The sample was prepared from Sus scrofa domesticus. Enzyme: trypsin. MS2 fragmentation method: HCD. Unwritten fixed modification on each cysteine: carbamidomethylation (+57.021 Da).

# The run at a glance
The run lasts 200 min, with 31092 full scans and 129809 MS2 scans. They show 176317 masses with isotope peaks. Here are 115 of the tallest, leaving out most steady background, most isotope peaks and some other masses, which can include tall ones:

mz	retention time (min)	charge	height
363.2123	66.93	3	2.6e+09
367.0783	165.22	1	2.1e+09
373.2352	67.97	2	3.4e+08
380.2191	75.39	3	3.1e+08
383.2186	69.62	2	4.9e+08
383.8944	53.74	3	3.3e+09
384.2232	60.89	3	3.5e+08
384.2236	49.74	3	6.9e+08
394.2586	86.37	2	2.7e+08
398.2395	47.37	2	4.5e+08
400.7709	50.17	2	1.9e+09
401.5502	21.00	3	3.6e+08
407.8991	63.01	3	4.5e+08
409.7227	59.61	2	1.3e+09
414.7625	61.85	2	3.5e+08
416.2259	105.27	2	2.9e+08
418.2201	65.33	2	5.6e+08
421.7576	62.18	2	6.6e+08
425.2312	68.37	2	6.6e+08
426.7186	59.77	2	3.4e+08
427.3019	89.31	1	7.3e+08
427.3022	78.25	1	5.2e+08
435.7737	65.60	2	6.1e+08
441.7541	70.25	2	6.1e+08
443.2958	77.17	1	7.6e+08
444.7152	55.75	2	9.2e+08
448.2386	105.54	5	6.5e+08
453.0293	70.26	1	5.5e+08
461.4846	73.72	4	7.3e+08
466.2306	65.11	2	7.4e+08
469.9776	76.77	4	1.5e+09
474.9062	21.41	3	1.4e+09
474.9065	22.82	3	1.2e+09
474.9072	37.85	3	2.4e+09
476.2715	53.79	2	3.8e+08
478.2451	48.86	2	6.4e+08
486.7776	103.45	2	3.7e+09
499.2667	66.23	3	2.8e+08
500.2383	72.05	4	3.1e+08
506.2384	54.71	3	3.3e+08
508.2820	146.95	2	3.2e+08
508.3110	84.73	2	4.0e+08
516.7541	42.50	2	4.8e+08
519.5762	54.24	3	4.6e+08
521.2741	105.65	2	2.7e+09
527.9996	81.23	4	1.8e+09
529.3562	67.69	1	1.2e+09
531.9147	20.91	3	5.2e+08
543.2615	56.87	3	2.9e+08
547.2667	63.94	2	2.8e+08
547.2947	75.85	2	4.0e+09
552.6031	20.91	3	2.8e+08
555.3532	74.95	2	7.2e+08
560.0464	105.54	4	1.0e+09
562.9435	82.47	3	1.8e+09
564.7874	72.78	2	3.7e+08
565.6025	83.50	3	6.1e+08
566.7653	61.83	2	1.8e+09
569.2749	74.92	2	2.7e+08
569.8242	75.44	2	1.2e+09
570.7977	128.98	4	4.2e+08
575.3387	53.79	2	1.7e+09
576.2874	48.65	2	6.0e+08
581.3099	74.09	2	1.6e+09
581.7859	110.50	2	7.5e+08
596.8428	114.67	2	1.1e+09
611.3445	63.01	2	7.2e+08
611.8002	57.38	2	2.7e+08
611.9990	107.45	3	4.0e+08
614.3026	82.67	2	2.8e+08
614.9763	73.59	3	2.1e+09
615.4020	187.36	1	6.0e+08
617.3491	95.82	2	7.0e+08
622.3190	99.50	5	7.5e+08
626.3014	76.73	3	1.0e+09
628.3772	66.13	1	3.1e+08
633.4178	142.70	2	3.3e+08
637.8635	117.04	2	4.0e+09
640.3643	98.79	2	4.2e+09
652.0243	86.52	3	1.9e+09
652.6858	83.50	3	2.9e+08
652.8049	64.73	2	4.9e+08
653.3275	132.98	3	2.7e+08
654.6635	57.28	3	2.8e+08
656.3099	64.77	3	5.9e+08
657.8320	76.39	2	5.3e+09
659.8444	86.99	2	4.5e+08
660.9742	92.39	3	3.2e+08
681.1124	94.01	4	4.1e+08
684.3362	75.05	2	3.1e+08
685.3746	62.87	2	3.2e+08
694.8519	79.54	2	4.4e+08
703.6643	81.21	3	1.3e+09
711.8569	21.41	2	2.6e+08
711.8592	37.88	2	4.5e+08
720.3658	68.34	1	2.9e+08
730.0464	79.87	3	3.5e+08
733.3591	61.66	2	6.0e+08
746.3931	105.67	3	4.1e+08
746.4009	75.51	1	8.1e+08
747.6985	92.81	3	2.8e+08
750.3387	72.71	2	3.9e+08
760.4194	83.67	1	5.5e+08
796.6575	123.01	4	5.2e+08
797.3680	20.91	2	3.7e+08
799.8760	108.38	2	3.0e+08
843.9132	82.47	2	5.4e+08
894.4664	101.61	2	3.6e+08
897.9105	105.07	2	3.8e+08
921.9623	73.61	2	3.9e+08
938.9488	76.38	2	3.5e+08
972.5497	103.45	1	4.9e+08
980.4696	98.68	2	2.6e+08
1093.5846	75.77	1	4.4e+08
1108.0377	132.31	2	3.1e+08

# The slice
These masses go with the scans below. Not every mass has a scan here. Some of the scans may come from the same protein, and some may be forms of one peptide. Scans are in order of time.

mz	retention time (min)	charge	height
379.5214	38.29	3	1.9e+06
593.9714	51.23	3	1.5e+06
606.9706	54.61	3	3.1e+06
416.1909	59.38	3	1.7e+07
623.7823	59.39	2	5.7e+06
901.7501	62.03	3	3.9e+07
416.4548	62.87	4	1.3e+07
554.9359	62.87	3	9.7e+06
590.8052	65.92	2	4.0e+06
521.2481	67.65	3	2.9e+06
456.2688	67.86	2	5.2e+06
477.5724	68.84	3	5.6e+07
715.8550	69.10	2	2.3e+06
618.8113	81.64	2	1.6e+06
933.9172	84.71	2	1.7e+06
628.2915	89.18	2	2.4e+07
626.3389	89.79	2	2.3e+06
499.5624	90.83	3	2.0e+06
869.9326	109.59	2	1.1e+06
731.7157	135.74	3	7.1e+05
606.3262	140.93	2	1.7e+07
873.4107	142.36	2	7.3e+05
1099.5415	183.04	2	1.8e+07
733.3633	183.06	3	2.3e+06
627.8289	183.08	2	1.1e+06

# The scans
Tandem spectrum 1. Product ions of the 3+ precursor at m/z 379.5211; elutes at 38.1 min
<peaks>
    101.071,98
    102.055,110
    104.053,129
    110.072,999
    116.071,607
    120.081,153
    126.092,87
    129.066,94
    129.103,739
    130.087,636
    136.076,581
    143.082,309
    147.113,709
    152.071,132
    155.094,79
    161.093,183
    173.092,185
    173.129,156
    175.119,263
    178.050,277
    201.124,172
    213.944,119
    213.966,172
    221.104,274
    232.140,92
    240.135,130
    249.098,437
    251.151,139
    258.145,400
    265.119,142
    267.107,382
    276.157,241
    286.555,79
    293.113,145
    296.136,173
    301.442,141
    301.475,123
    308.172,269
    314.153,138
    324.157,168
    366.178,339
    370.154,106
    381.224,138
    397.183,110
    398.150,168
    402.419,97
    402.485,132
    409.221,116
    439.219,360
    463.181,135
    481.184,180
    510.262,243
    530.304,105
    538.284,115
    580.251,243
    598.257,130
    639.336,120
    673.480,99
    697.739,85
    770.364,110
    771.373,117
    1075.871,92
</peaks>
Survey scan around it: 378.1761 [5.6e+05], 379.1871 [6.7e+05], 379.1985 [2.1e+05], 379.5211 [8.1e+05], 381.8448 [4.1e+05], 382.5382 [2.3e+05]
Assigned peaks:
y1 147.11
y2 276.16
y3 439.22
y4 538.28
y5 639.34
y6 770.36
b3 366.18
b5 598.26
y1-H2O 129.10
y1-NH3 130.09
y2-H2O 258.15
b5-H2O 580.25
a2 201.12
int. HMT 370.15
int. EHM 398.15
immonium E 102.06
immonium M 104.05
immonium H 110.07
immonium Y 136.08
y6 M+1 771.37
Proposed peptide: VEHMTVYEK selected as M+1
ID confidence: confident
Alternatives: -
Protein: Glycerophosphocholine cholinephosphodiesterase ENPP6 (ENPP6, Q58D68)

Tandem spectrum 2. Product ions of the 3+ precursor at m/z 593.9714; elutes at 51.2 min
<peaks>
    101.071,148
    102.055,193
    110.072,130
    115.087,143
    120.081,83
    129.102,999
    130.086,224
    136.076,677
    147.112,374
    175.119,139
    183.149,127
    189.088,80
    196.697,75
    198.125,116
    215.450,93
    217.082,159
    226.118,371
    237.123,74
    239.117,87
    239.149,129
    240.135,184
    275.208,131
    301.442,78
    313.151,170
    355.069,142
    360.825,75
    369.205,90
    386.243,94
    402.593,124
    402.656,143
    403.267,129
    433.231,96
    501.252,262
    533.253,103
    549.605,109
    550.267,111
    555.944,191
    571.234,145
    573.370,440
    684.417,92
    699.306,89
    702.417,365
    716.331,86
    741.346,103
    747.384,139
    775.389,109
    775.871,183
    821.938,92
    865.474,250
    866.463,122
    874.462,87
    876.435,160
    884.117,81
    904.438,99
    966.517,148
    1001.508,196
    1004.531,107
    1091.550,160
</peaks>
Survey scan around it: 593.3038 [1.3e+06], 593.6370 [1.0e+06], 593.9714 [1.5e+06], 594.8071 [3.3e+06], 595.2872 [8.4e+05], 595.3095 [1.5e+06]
Assigned peaks:
y1 147.11
y2 275.21
y3 403.27
y5 573.37
y6 702.42
y7 865.47
y8 966.52
b7 741.35
y1-H2O 129.10
y1-NH3 130.09
y3-NH3 386.24
y6-H2O 684.42
y14-H2O²⁺ 775.39
y14-NH3²⁺ 775.87
a2 183.15
int. PQS 313.15
int. PQSEE 571.23
immonium Q 101.07
immonium E 102.06
immonium Y 136.08
Proposed peptide: IPQSEEGATYEGIQKK selected as M+2
ID confidence: confident
Alternatives: -
Protein: formyltetrahydrofolate dehydrogenase (A0A480RJA2)

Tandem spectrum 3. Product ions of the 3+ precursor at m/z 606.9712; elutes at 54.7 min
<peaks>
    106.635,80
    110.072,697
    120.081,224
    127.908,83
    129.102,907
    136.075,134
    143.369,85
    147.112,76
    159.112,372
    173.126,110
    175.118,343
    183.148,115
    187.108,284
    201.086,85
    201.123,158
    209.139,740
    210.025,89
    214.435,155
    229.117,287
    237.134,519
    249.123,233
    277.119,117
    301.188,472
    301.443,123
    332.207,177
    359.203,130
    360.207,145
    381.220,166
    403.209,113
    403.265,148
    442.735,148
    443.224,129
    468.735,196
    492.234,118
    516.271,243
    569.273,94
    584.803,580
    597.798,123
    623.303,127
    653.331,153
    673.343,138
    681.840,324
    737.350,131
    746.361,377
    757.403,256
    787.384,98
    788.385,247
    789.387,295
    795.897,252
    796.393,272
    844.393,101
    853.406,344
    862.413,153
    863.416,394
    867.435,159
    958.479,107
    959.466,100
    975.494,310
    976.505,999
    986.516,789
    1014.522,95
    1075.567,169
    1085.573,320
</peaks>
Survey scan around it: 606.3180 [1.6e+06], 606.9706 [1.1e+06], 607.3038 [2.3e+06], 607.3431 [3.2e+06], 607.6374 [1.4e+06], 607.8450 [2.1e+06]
Assigned peaks:
y1 175.12
y8²⁺ 442.74
y9²⁺ 516.27
y10²⁺ 584.80
y11²⁺ 653.33
y12²⁺ 681.84
y13²⁺ 746.36
y14²⁺ 795.90
y15²⁺ 853.41
y15³⁺ 569.27
b2 229.12
y8-NH3 867.44
y13-H2O²⁺ 737.35
y14-NH3²⁺ 787.38
a2 201.12
immonium H 110.07
immonium F 120.08
y14²⁺ M+1 796.39
Proposed peptide: IDVEGHHFGPSSPQRR
ID confidence: confident
Alternatives: -
Protein: Glycerophosphocholine cholinephosphodiesterase ENPP6 (ENPP6, Q58D68)
Likely co-fragmented peptide: KVTQLDLDGPK, 2+, precursor 607.34. Ions: y1 147.11, y3 301.19, y7 757.40, y9 986.52, y10 1085.57

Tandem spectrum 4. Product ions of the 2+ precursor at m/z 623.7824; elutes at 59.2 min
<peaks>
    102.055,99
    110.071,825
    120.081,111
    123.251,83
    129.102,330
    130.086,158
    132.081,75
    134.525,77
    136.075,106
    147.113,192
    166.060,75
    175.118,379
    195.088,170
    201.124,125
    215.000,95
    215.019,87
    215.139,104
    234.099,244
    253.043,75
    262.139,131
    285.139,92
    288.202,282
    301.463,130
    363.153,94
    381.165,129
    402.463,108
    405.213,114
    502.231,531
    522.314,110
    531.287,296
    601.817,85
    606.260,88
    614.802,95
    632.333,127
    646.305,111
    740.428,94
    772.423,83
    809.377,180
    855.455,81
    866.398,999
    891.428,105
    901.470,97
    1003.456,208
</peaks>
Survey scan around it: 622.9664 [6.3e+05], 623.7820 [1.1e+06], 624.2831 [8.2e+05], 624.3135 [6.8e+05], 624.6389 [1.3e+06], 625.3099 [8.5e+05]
Assigned peaks:
y1 175.12
y2 288.20
y4 531.29
y6 809.38
y7 866.40
y8 1003.46
y8²⁺ 502.23
b3 381.17
b3-H2O 363.15
int. HG 195.09
immonium E 102.06
immonium H 110.07
immonium Y 136.08
Proposed peptide: GWHGYDNELR
ID confidence: confident
Alternatives: -
Protein: Glycerophosphocholine cholinephosphodiesterase ENPP6 (ENPP6, Q58D68)

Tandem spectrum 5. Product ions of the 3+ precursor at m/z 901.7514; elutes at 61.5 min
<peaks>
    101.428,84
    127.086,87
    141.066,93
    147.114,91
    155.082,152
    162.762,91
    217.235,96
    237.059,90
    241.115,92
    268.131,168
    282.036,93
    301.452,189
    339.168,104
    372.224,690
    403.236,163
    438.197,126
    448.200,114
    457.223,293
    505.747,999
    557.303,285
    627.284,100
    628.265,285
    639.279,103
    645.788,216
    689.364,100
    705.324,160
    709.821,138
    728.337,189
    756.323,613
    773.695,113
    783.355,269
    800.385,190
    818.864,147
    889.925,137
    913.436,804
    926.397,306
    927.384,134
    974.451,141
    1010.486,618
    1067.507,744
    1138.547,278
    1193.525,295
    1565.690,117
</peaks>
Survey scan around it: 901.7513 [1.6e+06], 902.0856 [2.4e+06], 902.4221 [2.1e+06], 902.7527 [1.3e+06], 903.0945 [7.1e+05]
Assigned peaks:
y1 147.11
y8 1067.51
y9 1138.55
y10²⁺ 627.28
b14 1565.69
y7-NH3 913.44
y7-NH3²⁺ 457.22
b7-H2O 728.34
Proposed peptide: DVMVGLMYPPPSYDAHELWHAM[+15.9949]K
ID confidence: possible
Alternatives: -
Protein: Annexin A10 (A0A8D0JM90), if the peptide is right

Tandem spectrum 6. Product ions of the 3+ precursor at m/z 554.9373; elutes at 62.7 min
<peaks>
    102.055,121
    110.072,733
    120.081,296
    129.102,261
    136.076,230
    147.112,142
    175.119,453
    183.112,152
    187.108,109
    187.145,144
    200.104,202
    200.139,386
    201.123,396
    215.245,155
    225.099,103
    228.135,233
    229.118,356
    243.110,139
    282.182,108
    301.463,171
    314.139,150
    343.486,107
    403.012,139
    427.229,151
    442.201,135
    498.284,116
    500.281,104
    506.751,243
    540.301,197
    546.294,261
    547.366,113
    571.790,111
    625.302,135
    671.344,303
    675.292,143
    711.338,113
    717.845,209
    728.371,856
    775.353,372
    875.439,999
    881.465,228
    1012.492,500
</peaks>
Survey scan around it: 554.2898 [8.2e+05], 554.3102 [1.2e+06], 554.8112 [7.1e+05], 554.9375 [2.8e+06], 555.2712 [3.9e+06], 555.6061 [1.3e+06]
Relative to scan 3, the neutral mass is about 156.10 Da lighter. Shared peaks include that scan's b2 and y1. Moved by the same mass, divided by the ion's charge: scan 3's y10²⁺ to 506.75 (y9²⁺ here), y14²⁺ to 717.85 (y13²⁺ here), y15²⁺ to 775.35 (y14²⁺ here).
Assigned peaks:
y1 175.12
y6 671.34
y7 728.37
y8 875.44
y9 1012.49
y9²⁺ 506.75
y13²⁺ 717.85
y14²⁺ 775.35
b2 229.12
y7-NH3 711.34
a2 201.12
immonium E 102.06
immonium H 110.07
immonium F 120.08
Proposed peptide: IDVEGHHFGPSSPQR
ID confidence: confident
Alternatives: -
Protein: Glycerophosphocholine cholinephosphodiesterase ENPP6 (ENPP6, Q58D68)

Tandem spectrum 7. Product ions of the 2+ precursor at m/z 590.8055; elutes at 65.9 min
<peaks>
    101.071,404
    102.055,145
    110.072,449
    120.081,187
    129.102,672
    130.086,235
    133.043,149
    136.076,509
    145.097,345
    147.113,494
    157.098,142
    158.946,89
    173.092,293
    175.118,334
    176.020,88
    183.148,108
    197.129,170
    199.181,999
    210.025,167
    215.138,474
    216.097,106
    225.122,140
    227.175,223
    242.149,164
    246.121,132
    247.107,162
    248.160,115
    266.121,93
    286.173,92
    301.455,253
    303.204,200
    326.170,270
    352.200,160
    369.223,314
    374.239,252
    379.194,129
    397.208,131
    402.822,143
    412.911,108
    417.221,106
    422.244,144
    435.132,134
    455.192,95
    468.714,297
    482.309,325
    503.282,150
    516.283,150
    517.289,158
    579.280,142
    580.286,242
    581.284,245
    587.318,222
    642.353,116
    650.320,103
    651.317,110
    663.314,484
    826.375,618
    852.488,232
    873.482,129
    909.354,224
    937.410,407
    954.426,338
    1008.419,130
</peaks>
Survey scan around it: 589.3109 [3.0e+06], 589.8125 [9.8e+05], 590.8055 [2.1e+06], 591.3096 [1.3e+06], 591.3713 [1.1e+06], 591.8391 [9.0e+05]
Assigned peaks:
y1 147.11
y3 303.20
y4 374.24
y5 503.28
y6 663.31
y7 826.38
y8 954.43
b2 227.18
y1-H2O 129.10
y1-NH3 130.09
y3-NH3 286.17
y8-NH3 937.41
y8-H2O²⁺ 468.71
a2 199.18
immonium Q 101.07
immonium E 102.06
immonium C(cam) 133.04
immonium Y 136.08
Proposed peptide: LLQYCEAGVK
ID confidence: confident
Alternatives: -
Protein: formyltetrahydrofolate dehydrogenase (A0A480RJA2)

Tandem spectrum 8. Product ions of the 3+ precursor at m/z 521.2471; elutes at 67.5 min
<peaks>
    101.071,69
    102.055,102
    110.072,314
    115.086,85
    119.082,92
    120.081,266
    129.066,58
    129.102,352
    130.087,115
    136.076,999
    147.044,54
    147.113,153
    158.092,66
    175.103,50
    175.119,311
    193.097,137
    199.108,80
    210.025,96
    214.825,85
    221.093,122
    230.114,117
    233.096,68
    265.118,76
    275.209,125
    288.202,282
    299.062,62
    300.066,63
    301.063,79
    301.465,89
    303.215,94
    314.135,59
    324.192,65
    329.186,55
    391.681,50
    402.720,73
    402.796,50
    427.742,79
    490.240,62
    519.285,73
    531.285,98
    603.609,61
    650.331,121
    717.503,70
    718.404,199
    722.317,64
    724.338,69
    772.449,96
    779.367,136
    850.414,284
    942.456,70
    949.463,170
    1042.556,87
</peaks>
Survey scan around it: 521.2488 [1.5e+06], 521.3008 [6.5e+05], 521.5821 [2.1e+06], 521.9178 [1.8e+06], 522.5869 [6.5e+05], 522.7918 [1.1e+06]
Assigned peaks:
y1 147.11
y2 303.22
y4 519.29
y5 650.33
y6 779.37
y7 850.41
y8 949.46
b2 221.09
y1-H2O 129.10
y1-NH3 130.09
a2 193.10
immonium Q 101.07
immonium E 102.06
immonium Y 136.08
Proposed peptide: YGYTQVAEMTDRK
ID confidence: confident
Alternatives: -
Protein: Matrix metalloproteinase-9 (A0A8D0U483)

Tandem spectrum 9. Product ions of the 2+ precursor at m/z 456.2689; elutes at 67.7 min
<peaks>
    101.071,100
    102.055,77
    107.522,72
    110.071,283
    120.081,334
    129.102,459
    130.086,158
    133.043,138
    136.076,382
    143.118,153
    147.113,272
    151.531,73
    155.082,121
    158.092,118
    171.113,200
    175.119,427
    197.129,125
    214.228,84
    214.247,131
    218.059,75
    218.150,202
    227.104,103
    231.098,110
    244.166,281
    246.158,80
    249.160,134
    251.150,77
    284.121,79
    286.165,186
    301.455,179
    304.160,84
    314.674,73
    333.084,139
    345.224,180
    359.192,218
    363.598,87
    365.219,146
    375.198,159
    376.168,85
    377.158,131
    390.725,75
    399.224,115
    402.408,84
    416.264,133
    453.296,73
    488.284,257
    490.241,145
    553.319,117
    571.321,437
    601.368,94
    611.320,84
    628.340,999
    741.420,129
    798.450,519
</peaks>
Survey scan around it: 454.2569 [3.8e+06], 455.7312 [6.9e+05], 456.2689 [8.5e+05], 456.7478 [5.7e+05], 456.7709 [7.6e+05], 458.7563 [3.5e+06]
Assigned peaks:
y1 175.12
y2 246.16
y3 345.22
y5 571.32
y5²⁺ 286.17
y6 628.34
y6²⁺ 314.67
y7 741.42
y8 798.45
b2 171.11
y1-NH3 158.09
y6-NH3 611.32
y8-H2O²⁺ 390.73
a2 143.12
immonium E 102.06
Proposed peptide: LGLGPEVAR
ID confidence: confident
Alternatives: -
Protein: Matrix metalloproteinase-9 (A0A8D0U483)

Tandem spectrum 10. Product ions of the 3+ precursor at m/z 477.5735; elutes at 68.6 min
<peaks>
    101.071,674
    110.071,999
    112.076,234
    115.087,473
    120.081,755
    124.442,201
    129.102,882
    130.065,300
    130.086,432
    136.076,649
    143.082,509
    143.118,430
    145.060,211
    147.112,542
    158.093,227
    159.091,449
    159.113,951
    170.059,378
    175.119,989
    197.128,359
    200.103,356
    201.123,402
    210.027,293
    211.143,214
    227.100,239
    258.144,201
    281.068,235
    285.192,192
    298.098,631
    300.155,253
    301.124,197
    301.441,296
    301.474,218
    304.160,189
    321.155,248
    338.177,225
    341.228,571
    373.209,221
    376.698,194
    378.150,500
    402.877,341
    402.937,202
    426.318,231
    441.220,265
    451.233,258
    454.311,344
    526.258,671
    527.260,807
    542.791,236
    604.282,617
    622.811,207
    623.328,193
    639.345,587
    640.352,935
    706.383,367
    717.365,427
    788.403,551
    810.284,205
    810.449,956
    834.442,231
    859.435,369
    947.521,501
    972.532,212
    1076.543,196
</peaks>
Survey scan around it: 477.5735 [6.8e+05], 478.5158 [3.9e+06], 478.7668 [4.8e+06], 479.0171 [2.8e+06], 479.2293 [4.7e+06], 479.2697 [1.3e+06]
Assigned peaks:
y1 175.12
y2 304.16
y3 441.22
y4 604.28
y5 717.37
y6 788.40
y7 859.44
y8 972.53
b2 145.06
y1-NH3 158.09
int. ADL 300.16
immonium Q 101.07
immonium H 110.07
immonium Y 136.08
Proposed peptide: SGQADLAAIYHER
ID confidence: confident
Alternatives: -
Protein: Glycerophosphocholine cholinephosphodiesterase ENPP6 (ENPP6, Q58D68)

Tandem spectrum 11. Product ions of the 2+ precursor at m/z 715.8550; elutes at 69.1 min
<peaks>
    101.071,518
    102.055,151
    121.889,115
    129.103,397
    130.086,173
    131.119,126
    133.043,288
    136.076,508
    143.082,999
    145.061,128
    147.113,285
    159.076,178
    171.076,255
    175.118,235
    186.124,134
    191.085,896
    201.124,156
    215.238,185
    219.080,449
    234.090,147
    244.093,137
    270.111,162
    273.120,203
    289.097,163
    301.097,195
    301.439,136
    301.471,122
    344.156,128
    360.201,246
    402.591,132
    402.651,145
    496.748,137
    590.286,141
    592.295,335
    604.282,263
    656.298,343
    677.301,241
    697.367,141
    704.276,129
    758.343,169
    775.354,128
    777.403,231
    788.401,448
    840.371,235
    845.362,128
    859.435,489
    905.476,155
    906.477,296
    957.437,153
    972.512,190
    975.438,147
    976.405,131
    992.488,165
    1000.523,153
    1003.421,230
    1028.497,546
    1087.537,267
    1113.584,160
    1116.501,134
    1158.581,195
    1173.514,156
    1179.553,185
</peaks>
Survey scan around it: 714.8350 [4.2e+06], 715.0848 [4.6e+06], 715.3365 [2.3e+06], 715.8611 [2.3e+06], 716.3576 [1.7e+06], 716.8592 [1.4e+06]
The same neutral mass as scan 10, at another charge and at about the same time. Recurring here: scan 10's b2, y1, y4, y6, y7 and y8.
Assigned peaks:
y1 175.12
y4 604.28
y6 788.40
y7 859.44
y8 972.51
y9 1087.54
y10 1158.58
b2 145.06
b3 273.12
b4 344.16
immonium Q 101.07
immonium E 102.06
immonium Y 136.08
Proposed peptide: SGQADLAAIYHER
ID confidence: confident
Alternatives: -
Protein: Glycerophosphocholine cholinephosphodiesterase ENPP6 (ENPP6, Q58D68)

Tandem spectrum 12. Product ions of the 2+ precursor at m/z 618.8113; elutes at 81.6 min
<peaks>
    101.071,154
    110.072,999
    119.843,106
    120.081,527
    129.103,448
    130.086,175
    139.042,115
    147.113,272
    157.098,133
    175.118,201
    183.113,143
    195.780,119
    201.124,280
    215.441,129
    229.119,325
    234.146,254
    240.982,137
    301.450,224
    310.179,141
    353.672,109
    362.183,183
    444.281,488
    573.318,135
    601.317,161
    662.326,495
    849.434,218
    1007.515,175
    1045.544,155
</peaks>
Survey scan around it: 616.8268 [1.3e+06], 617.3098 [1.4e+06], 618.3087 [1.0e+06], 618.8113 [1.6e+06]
Assigned peaks:
y1 147.11
y2 234.15
y4 444.28
y5 573.32
y7 849.43
y9 1007.52
b2 229.12
y1-H2O 129.10
y1-NH3 130.09
a2 201.12
immonium F 120.08
Proposed peptide: LDSAFEEPLSK selected as M+1
ID confidence: confident
Alternatives: -
Protein: Matrix metalloproteinase-9 (A0A8D0U483)

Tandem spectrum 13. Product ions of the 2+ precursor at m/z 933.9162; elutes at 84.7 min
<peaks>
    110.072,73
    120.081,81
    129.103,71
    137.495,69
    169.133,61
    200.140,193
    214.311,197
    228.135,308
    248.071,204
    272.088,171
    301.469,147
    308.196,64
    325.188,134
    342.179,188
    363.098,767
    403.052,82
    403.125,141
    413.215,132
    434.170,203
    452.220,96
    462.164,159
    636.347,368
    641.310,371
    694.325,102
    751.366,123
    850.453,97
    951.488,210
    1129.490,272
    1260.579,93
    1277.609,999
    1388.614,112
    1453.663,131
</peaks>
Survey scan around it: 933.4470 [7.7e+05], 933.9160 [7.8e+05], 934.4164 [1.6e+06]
Assigned peaks:
y3 452.22
y5 636.35
y6 751.37
y7 850.45
y8 951.49
y11 1277.61
b2 248.07
b3 363.10
b4 462.16
y11-NH3 1260.58
y12-H2O²⁺ 694.33
a4 434.17
int. VQ-CO 200.14
int. VQ 228.14
int. VQP 325.19
Proposed peptide: SCDVQPNDTVDALYNR
ID confidence: confident
Alternatives: -
Protein: formyltetrahydrofolate dehydrogenase (A0A480RJA2)

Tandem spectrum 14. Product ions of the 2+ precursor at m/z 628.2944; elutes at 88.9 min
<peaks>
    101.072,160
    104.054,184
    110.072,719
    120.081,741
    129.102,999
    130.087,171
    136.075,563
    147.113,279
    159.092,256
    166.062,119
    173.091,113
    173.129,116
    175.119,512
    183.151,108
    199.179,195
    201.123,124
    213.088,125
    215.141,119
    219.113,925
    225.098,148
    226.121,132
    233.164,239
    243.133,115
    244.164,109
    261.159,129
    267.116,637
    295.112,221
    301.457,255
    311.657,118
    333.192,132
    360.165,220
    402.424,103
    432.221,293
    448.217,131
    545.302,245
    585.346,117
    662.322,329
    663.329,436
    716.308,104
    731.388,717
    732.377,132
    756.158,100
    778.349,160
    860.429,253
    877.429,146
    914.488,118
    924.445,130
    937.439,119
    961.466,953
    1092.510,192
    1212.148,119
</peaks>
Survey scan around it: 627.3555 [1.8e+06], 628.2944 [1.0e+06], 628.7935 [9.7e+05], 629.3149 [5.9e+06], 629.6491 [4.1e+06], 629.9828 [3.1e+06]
Assigned peaks:
y1 175.12
y3 432.22
y4 545.30
y5 731.39
y6 860.43
y7 961.47
y8 1092.51
b2 295.11
a2 267.12
immonium Q 101.07
immonium M 104.05
immonium Y 136.08
immonium W 159.09
Proposed peptide: YMTEWIQER
ID confidence: confident
Alternatives: -
Protein: Glycerophosphocholine cholinephosphodiesterase ENPP6 (ENPP6, Q58D68)

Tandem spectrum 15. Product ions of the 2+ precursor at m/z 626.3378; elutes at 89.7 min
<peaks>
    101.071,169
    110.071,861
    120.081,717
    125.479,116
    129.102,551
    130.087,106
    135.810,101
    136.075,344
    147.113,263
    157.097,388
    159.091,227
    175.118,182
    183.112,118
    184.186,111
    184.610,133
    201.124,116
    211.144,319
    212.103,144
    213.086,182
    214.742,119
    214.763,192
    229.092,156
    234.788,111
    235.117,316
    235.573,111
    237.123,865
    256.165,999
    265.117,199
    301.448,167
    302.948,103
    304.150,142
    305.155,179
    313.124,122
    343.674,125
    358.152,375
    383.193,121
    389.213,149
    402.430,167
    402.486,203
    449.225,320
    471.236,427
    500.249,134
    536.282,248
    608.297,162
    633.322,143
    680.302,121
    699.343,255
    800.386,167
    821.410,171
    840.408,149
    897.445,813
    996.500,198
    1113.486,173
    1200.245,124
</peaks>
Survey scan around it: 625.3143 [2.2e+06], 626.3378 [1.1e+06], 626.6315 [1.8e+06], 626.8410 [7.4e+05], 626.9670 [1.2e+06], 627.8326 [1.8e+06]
Assigned peaks:
y1 147.11
y4 389.21
y5 536.28
y6 699.34
y7 800.39
y8 897.45
y8²⁺ 449.23
y9 996.50
b2 157.10
b3 256.17
y1-NH3 130.09
y2-NH3 201.12
a2 129.10
int. TY-CO 237.12
int. TY 265.12
int. PTYFGN 680.30
immonium F 120.08
immonium Y 136.08
Proposed peptide: GVVVPTYFGNAK
ID confidence: confident
Alternatives: -
Protein: Matrix metalloproteinase-9 (A0A8D0U483)

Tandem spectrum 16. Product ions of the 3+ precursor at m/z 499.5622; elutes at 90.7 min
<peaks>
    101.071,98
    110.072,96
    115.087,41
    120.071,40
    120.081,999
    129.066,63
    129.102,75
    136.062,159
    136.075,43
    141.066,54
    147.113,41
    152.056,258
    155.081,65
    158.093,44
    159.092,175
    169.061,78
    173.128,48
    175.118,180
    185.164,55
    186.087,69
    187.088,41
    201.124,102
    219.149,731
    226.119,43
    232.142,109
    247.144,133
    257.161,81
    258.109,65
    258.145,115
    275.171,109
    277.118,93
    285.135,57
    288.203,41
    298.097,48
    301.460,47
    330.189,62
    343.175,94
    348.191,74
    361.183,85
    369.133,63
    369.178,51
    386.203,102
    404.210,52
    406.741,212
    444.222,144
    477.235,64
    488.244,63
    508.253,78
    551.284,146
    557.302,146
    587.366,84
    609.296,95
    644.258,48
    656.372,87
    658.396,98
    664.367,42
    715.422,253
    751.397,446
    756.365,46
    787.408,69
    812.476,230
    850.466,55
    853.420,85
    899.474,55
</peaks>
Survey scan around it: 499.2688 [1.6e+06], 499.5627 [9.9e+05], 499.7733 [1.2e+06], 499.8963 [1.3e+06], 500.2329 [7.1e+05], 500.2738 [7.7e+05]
Assigned peaks:
y1 175.12
y2 232.14
y3 361.18
y4 508.25
y5 609.30
y6 756.37
y7 853.42
b2 129.07
b6 644.26
y1-NH3 158.09
y3-H2O 343.18
a2 101.07
int. ACH 369.13
immonium H 110.07
immonium F 120.08
Proposed peptide: GAACHFPFTFEGR
ID confidence: confident
Alternatives: -
Protein: Matrix metalloproteinase-9 (A0A8D0U483)

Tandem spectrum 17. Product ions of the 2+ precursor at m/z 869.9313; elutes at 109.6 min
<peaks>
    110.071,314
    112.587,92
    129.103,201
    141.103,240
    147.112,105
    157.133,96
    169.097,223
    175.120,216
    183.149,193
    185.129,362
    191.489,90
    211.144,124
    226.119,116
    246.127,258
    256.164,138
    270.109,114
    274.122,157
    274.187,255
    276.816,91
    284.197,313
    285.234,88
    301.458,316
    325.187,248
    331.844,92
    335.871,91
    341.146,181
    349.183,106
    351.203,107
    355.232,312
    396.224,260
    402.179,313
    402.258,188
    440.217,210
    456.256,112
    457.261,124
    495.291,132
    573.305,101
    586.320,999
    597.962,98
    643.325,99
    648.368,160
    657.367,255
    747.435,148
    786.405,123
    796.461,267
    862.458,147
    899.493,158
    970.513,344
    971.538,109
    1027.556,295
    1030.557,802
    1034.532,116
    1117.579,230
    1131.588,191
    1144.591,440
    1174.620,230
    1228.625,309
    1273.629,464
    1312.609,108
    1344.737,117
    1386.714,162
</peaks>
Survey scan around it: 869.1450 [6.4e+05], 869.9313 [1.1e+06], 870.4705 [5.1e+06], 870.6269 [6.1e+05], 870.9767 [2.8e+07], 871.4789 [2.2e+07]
Assigned peaks:
y1 175.12
y6 657.37
y7 786.41
y8 899.49
y9 1027.56
y10 1174.62
b2 274.12
b3 402.18
a2 246.13
Proposed peptide: CLQYFQLEGPNTIR
ID confidence: confident
Alternatives: -
Protein: Complement factor H (CFH, A0A8D0X6H7)

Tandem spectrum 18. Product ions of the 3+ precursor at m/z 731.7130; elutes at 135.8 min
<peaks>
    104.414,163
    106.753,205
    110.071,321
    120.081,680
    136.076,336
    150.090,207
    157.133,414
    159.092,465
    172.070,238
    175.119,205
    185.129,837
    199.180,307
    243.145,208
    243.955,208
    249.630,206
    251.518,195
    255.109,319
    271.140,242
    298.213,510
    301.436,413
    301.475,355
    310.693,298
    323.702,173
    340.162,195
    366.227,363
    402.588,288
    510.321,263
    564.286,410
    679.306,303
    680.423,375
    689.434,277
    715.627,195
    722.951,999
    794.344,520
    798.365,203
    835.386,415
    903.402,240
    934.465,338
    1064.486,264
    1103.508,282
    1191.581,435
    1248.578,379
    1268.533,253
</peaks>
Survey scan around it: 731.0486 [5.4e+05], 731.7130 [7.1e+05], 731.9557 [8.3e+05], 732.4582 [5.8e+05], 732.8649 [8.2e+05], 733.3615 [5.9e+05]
Assigned peaks:
y1 175.12
y6 835.39
y7 934.47
y10 1248.58
b2 185.13
b3 298.21
a2 157.13
immonium H 110.07
immonium F 120.08
immonium Y 136.08
Proposed peptide: LALIGQSLFGQEVYSHLCR selected as M+2
ID confidence: likely
Alternatives: LALIGQ[+0.9840]SLFGQEVYSHLCR selected as M+1 [unlikely]
A deamidated peptide is hard to tell from a heavier isotope of the unmodified one.
Protein: formyltetrahydrofolate dehydrogenase (A0A480RJA2)

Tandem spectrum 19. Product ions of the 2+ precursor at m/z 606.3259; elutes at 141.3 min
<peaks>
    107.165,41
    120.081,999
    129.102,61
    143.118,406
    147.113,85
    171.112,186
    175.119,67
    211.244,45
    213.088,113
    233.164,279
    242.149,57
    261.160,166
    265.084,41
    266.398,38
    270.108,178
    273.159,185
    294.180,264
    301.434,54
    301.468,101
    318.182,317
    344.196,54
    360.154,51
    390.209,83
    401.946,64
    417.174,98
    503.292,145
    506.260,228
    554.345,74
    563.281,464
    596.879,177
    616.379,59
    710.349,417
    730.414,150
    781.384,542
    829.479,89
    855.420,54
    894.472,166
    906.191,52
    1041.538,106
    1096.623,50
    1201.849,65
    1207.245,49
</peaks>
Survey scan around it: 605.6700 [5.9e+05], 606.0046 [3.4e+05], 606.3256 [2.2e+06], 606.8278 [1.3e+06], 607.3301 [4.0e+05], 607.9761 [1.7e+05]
Assigned peaks:
y1 147.11
y2 294.18
y4 506.26
y5 563.28
y6 710.35
y7 781.38
y8 894.47
y9 1041.54
b2 171.11
b3 318.18
y1-H2O 129.10
a2 143.12
int. PD 213.09
int. IF-CO 233.16
int. IF 261.16
int. GPD 270.11
int. PDF 360.15
int. FGPD 417.17
immonium F 120.08
Proposed peptide: GIFLAFGPDFK
ID confidence: confident
Alternatives: -
Protein: Glycerophosphocholine cholinephosphodiesterase ENPP6 (ENPP6, Q58D68)

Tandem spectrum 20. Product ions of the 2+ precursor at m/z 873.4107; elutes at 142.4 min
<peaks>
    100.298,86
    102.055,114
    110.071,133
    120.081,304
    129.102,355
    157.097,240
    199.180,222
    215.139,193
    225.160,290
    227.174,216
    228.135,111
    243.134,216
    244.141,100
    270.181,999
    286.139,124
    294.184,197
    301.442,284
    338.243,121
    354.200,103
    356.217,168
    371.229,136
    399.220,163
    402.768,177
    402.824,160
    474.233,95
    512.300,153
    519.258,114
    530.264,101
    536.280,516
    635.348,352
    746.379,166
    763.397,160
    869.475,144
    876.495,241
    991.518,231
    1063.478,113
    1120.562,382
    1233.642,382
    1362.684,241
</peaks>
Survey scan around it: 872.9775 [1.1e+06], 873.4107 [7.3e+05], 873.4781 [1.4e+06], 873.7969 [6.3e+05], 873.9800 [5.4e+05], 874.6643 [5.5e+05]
Assigned peaks:
y9 1063.48
b2 157.10
b3 270.18
b5 536.28
a2 129.10
immonium E 102.06
immonium H 110.07
immonium F 120.08
Proposed peptide: GVIHEFMGQQQNAMR
ID confidence: unlikely
Alternatives: -
Protein: Tetratricopeptide repeat domain 6 (TTC6, A0A5G2R2G7), if the peptide is right
Likely co-fragmented peptide: GVLLEIEDLQVNQFK, 2+, precursor 872.98. Ions: y2 294.18, y5 635.35, y7 876.50, y8 991.52, y9 1120.56, y10 1233.64, y11 1362.68

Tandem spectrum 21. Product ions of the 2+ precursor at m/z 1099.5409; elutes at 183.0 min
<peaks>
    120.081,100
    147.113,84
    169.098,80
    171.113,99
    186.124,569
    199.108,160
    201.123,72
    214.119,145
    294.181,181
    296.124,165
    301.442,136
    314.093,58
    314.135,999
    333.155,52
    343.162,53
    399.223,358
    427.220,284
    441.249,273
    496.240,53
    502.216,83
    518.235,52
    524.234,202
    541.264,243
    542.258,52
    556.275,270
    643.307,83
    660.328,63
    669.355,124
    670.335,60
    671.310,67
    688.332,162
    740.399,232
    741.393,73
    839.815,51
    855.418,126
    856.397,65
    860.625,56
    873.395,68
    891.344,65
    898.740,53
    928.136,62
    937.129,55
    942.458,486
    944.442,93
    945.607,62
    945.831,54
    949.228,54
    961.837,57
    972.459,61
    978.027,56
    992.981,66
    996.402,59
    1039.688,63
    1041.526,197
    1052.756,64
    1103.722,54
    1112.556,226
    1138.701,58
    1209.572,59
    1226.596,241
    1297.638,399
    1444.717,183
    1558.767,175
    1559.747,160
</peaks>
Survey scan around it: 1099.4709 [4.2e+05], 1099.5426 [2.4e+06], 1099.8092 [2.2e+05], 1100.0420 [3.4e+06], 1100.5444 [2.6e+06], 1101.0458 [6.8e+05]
Assigned peaks:
y1 147.11
y2 294.18
y3 441.25
y4 556.28
y5 669.36
y6 740.40
y7 855.42
y8 942.46
y9 1041.53
y10 1112.56
y11 1226.60
y12 1297.64
y13 1444.72
y14 1558.77
y17²⁺ 944.44
y18²⁺ 992.98
b2 214.12
y11-NH3 1209.57
a2 186.12
int. AV 171.11
int. PT 199.11
int. PTD-H2O 296.12
int. PTD 314.14
int. NFA 333.16
int. DIN 343.16
int. PTDI 427.22
int. PTDIN 541.26
int. PTDINF 688.33
immonium F 120.08
Proposed peptide: NVPTDINFANAVSDALDFFK
ID confidence: confident
Alternatives: -
Protein: Glycerophosphocholine cholinephosphodiesterase ENPP6 (ENPP6, Q58D68)

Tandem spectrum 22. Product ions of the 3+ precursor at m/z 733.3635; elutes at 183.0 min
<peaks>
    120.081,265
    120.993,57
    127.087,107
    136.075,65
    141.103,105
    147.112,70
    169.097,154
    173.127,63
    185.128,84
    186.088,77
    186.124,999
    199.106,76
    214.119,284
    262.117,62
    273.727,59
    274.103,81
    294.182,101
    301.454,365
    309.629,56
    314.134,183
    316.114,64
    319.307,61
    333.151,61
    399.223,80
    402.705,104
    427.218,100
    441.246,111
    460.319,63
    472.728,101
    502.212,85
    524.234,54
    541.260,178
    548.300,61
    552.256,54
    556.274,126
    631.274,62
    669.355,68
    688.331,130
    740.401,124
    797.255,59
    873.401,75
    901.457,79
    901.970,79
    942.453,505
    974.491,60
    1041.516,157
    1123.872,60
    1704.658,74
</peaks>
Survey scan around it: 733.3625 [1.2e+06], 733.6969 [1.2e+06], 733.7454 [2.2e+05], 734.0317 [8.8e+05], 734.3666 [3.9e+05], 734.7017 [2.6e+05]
Same neutral mass as scan 21, in a different charge state and at about the same time. Shared peaks include that scan's y1, y2, y3, y4, y5, y6, y8 and y9.
Assigned peaks:
y1 147.11
y2 294.18
y3 441.25
y4 556.27
y5 669.36
y6 740.40
y8 942.45
y9 1041.52
b2 214.12
b8 901.46
a2 186.12
int. AL 185.13
int. AN 186.09
int. PT 199.11
int. NF 262.12
int. SDA 274.10
int. PTD 314.13
int. PTDI 427.22
int. PTDIN 541.26
int. PTDINF 688.33
immonium F 120.08
Proposed peptide: NVPTDINFANAVSDALDFFK
ID confidence: confident
Alternatives: -
Protein: Glycerophosphocholine cholinephosphodiesterase ENPP6 (ENPP6, Q58D68)

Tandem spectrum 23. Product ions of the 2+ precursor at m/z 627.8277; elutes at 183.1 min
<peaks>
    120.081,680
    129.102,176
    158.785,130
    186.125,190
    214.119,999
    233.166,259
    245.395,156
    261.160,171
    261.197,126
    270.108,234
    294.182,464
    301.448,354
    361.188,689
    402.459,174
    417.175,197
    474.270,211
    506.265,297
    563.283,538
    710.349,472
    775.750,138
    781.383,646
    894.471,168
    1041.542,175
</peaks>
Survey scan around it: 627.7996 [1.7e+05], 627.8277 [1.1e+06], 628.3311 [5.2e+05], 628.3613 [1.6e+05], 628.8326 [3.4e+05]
Against scan 19, the neutral mass is about 43.00 Da heavier. Shared peaks include scan 19's y2, y4, y5, y6, y7, y8 and y9. Shifted by that mass: that scan's b2 to 214.12, b3 to 361.19.
Assigned peaks:
y2 294.18
y4 506.27
y5 563.28
y6 710.35
y7 781.38
y8 894.47
y9 1041.54
b2 214.12
b3 361.19
b4 474.27
y1-H2O 129.10
a2 186.13
int. IF-CO 233.17
int. IF 261.16
int. GPD 270.11
int. FGPD 417.18
immonium F 120.08
Proposed peptide: [+43.0058]-GIFLAFGPDFK
ID confidence: probable
Alternatives: -
Protein: Glycerophosphocholine cholinephosphodiesterase ENPP6 (ENPP6, Q58D68)

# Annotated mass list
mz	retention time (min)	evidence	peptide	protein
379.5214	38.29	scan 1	VEHMTVYEK selected as M+1	ENPP6
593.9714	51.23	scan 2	IPQSEEGATYEGIQKK selected as M+2	formyltetrahydrofolate dehydrogenase (A0A480RJA2)
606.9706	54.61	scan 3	IDVEGHHFGPSSPQRR	ENPP6
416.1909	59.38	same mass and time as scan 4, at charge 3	GWHGYDNELR	ENPP6
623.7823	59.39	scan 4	GWHGYDNELR	ENPP6
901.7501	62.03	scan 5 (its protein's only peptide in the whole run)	DVMVGLMYPPPSYDAHELWHAM[+15.9949]K (uncertain)	Annexin A10 (A0A8D0JM90), if the peptide is right (rests on one peptide)
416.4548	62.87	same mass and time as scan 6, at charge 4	IDVEGHHFGPSSPQR	ENPP6
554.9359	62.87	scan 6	IDVEGHHFGPSSPQR	ENPP6
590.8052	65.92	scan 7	LLQYCEAGVK	formyltetrahydrofolate dehydrogenase (A0A480RJA2)
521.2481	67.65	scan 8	YGYTQVAEMTDRK	Matrix metalloproteinase-9 (A0A8D0U483)
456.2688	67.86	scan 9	LGLGPEVAR	Matrix metalloproteinase-9 (A0A8D0U483)
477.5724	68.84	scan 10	SGQADLAAIYHER	ENPP6
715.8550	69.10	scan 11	SGQADLAAIYHER	ENPP6
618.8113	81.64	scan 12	LDSAFEEPLSK selected as M+1	Matrix metalloproteinase-9 (A0A8D0U483)
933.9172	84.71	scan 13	SCDVQPNDTVDALYNR	formyltetrahydrofolate dehydrogenase (A0A480RJA2)
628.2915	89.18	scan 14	YMTEWIQER	ENPP6
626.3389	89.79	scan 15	GVVVPTYFGNAK	Matrix metalloproteinase-9 (A0A8D0U483)
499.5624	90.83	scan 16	GAACHFPFTFEGR	Matrix metalloproteinase-9 (A0A8D0U483)
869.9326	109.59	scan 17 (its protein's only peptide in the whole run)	CLQYFQLEGPNTIR	CFH (rests on one peptide)
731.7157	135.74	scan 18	LALIGQSLFGQEVYSHLCR selected as M+2 (uncertain)	formyltetrahydrofolate dehydrogenase (A0A480RJA2)
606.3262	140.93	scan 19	GIFLAFGPDFK	ENPP6
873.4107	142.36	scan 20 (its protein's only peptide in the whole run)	GVIHEFMGQQQNAMR (only a guess)	TTC6, if the peptide is right (rests on one peptide)
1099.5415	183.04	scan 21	NVPTDINFANAVSDALDFFK	ENPP6
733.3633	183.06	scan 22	NVPTDINFANAVSDALDFFK	ENPP6
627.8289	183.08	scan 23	[+43.0058]-GIFLAFGPDFK	ENPP6

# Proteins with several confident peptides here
- Scans 1, 3, 4, 6, 10, 11, 14, 19, 21, 22 and 23: 8 peptides of Glycerophosphocholine cholinephosphodiesterase ENPP6 (ENPP6, Q58D68). These scans cover residues 159-207, 219-227, 293-301, 352-361 and 365-375 of its 440 residues.
- Scans 2, 7, 13 and 18: 4 peptides of formyltetrahydrofolate dehydrogenase (A0A480RJA2). These scans cover residues 25-43, 173-188, 213-228 and 779-788 of its 939 residues.
- Scans 8, 9, 12, 15 and 16: 5 peptides of Matrix metalloproteinase-9 (A0A8D0U483). These scans cover residues 82-94, 245-269, 599-609 and 636-644 of its 739 residues.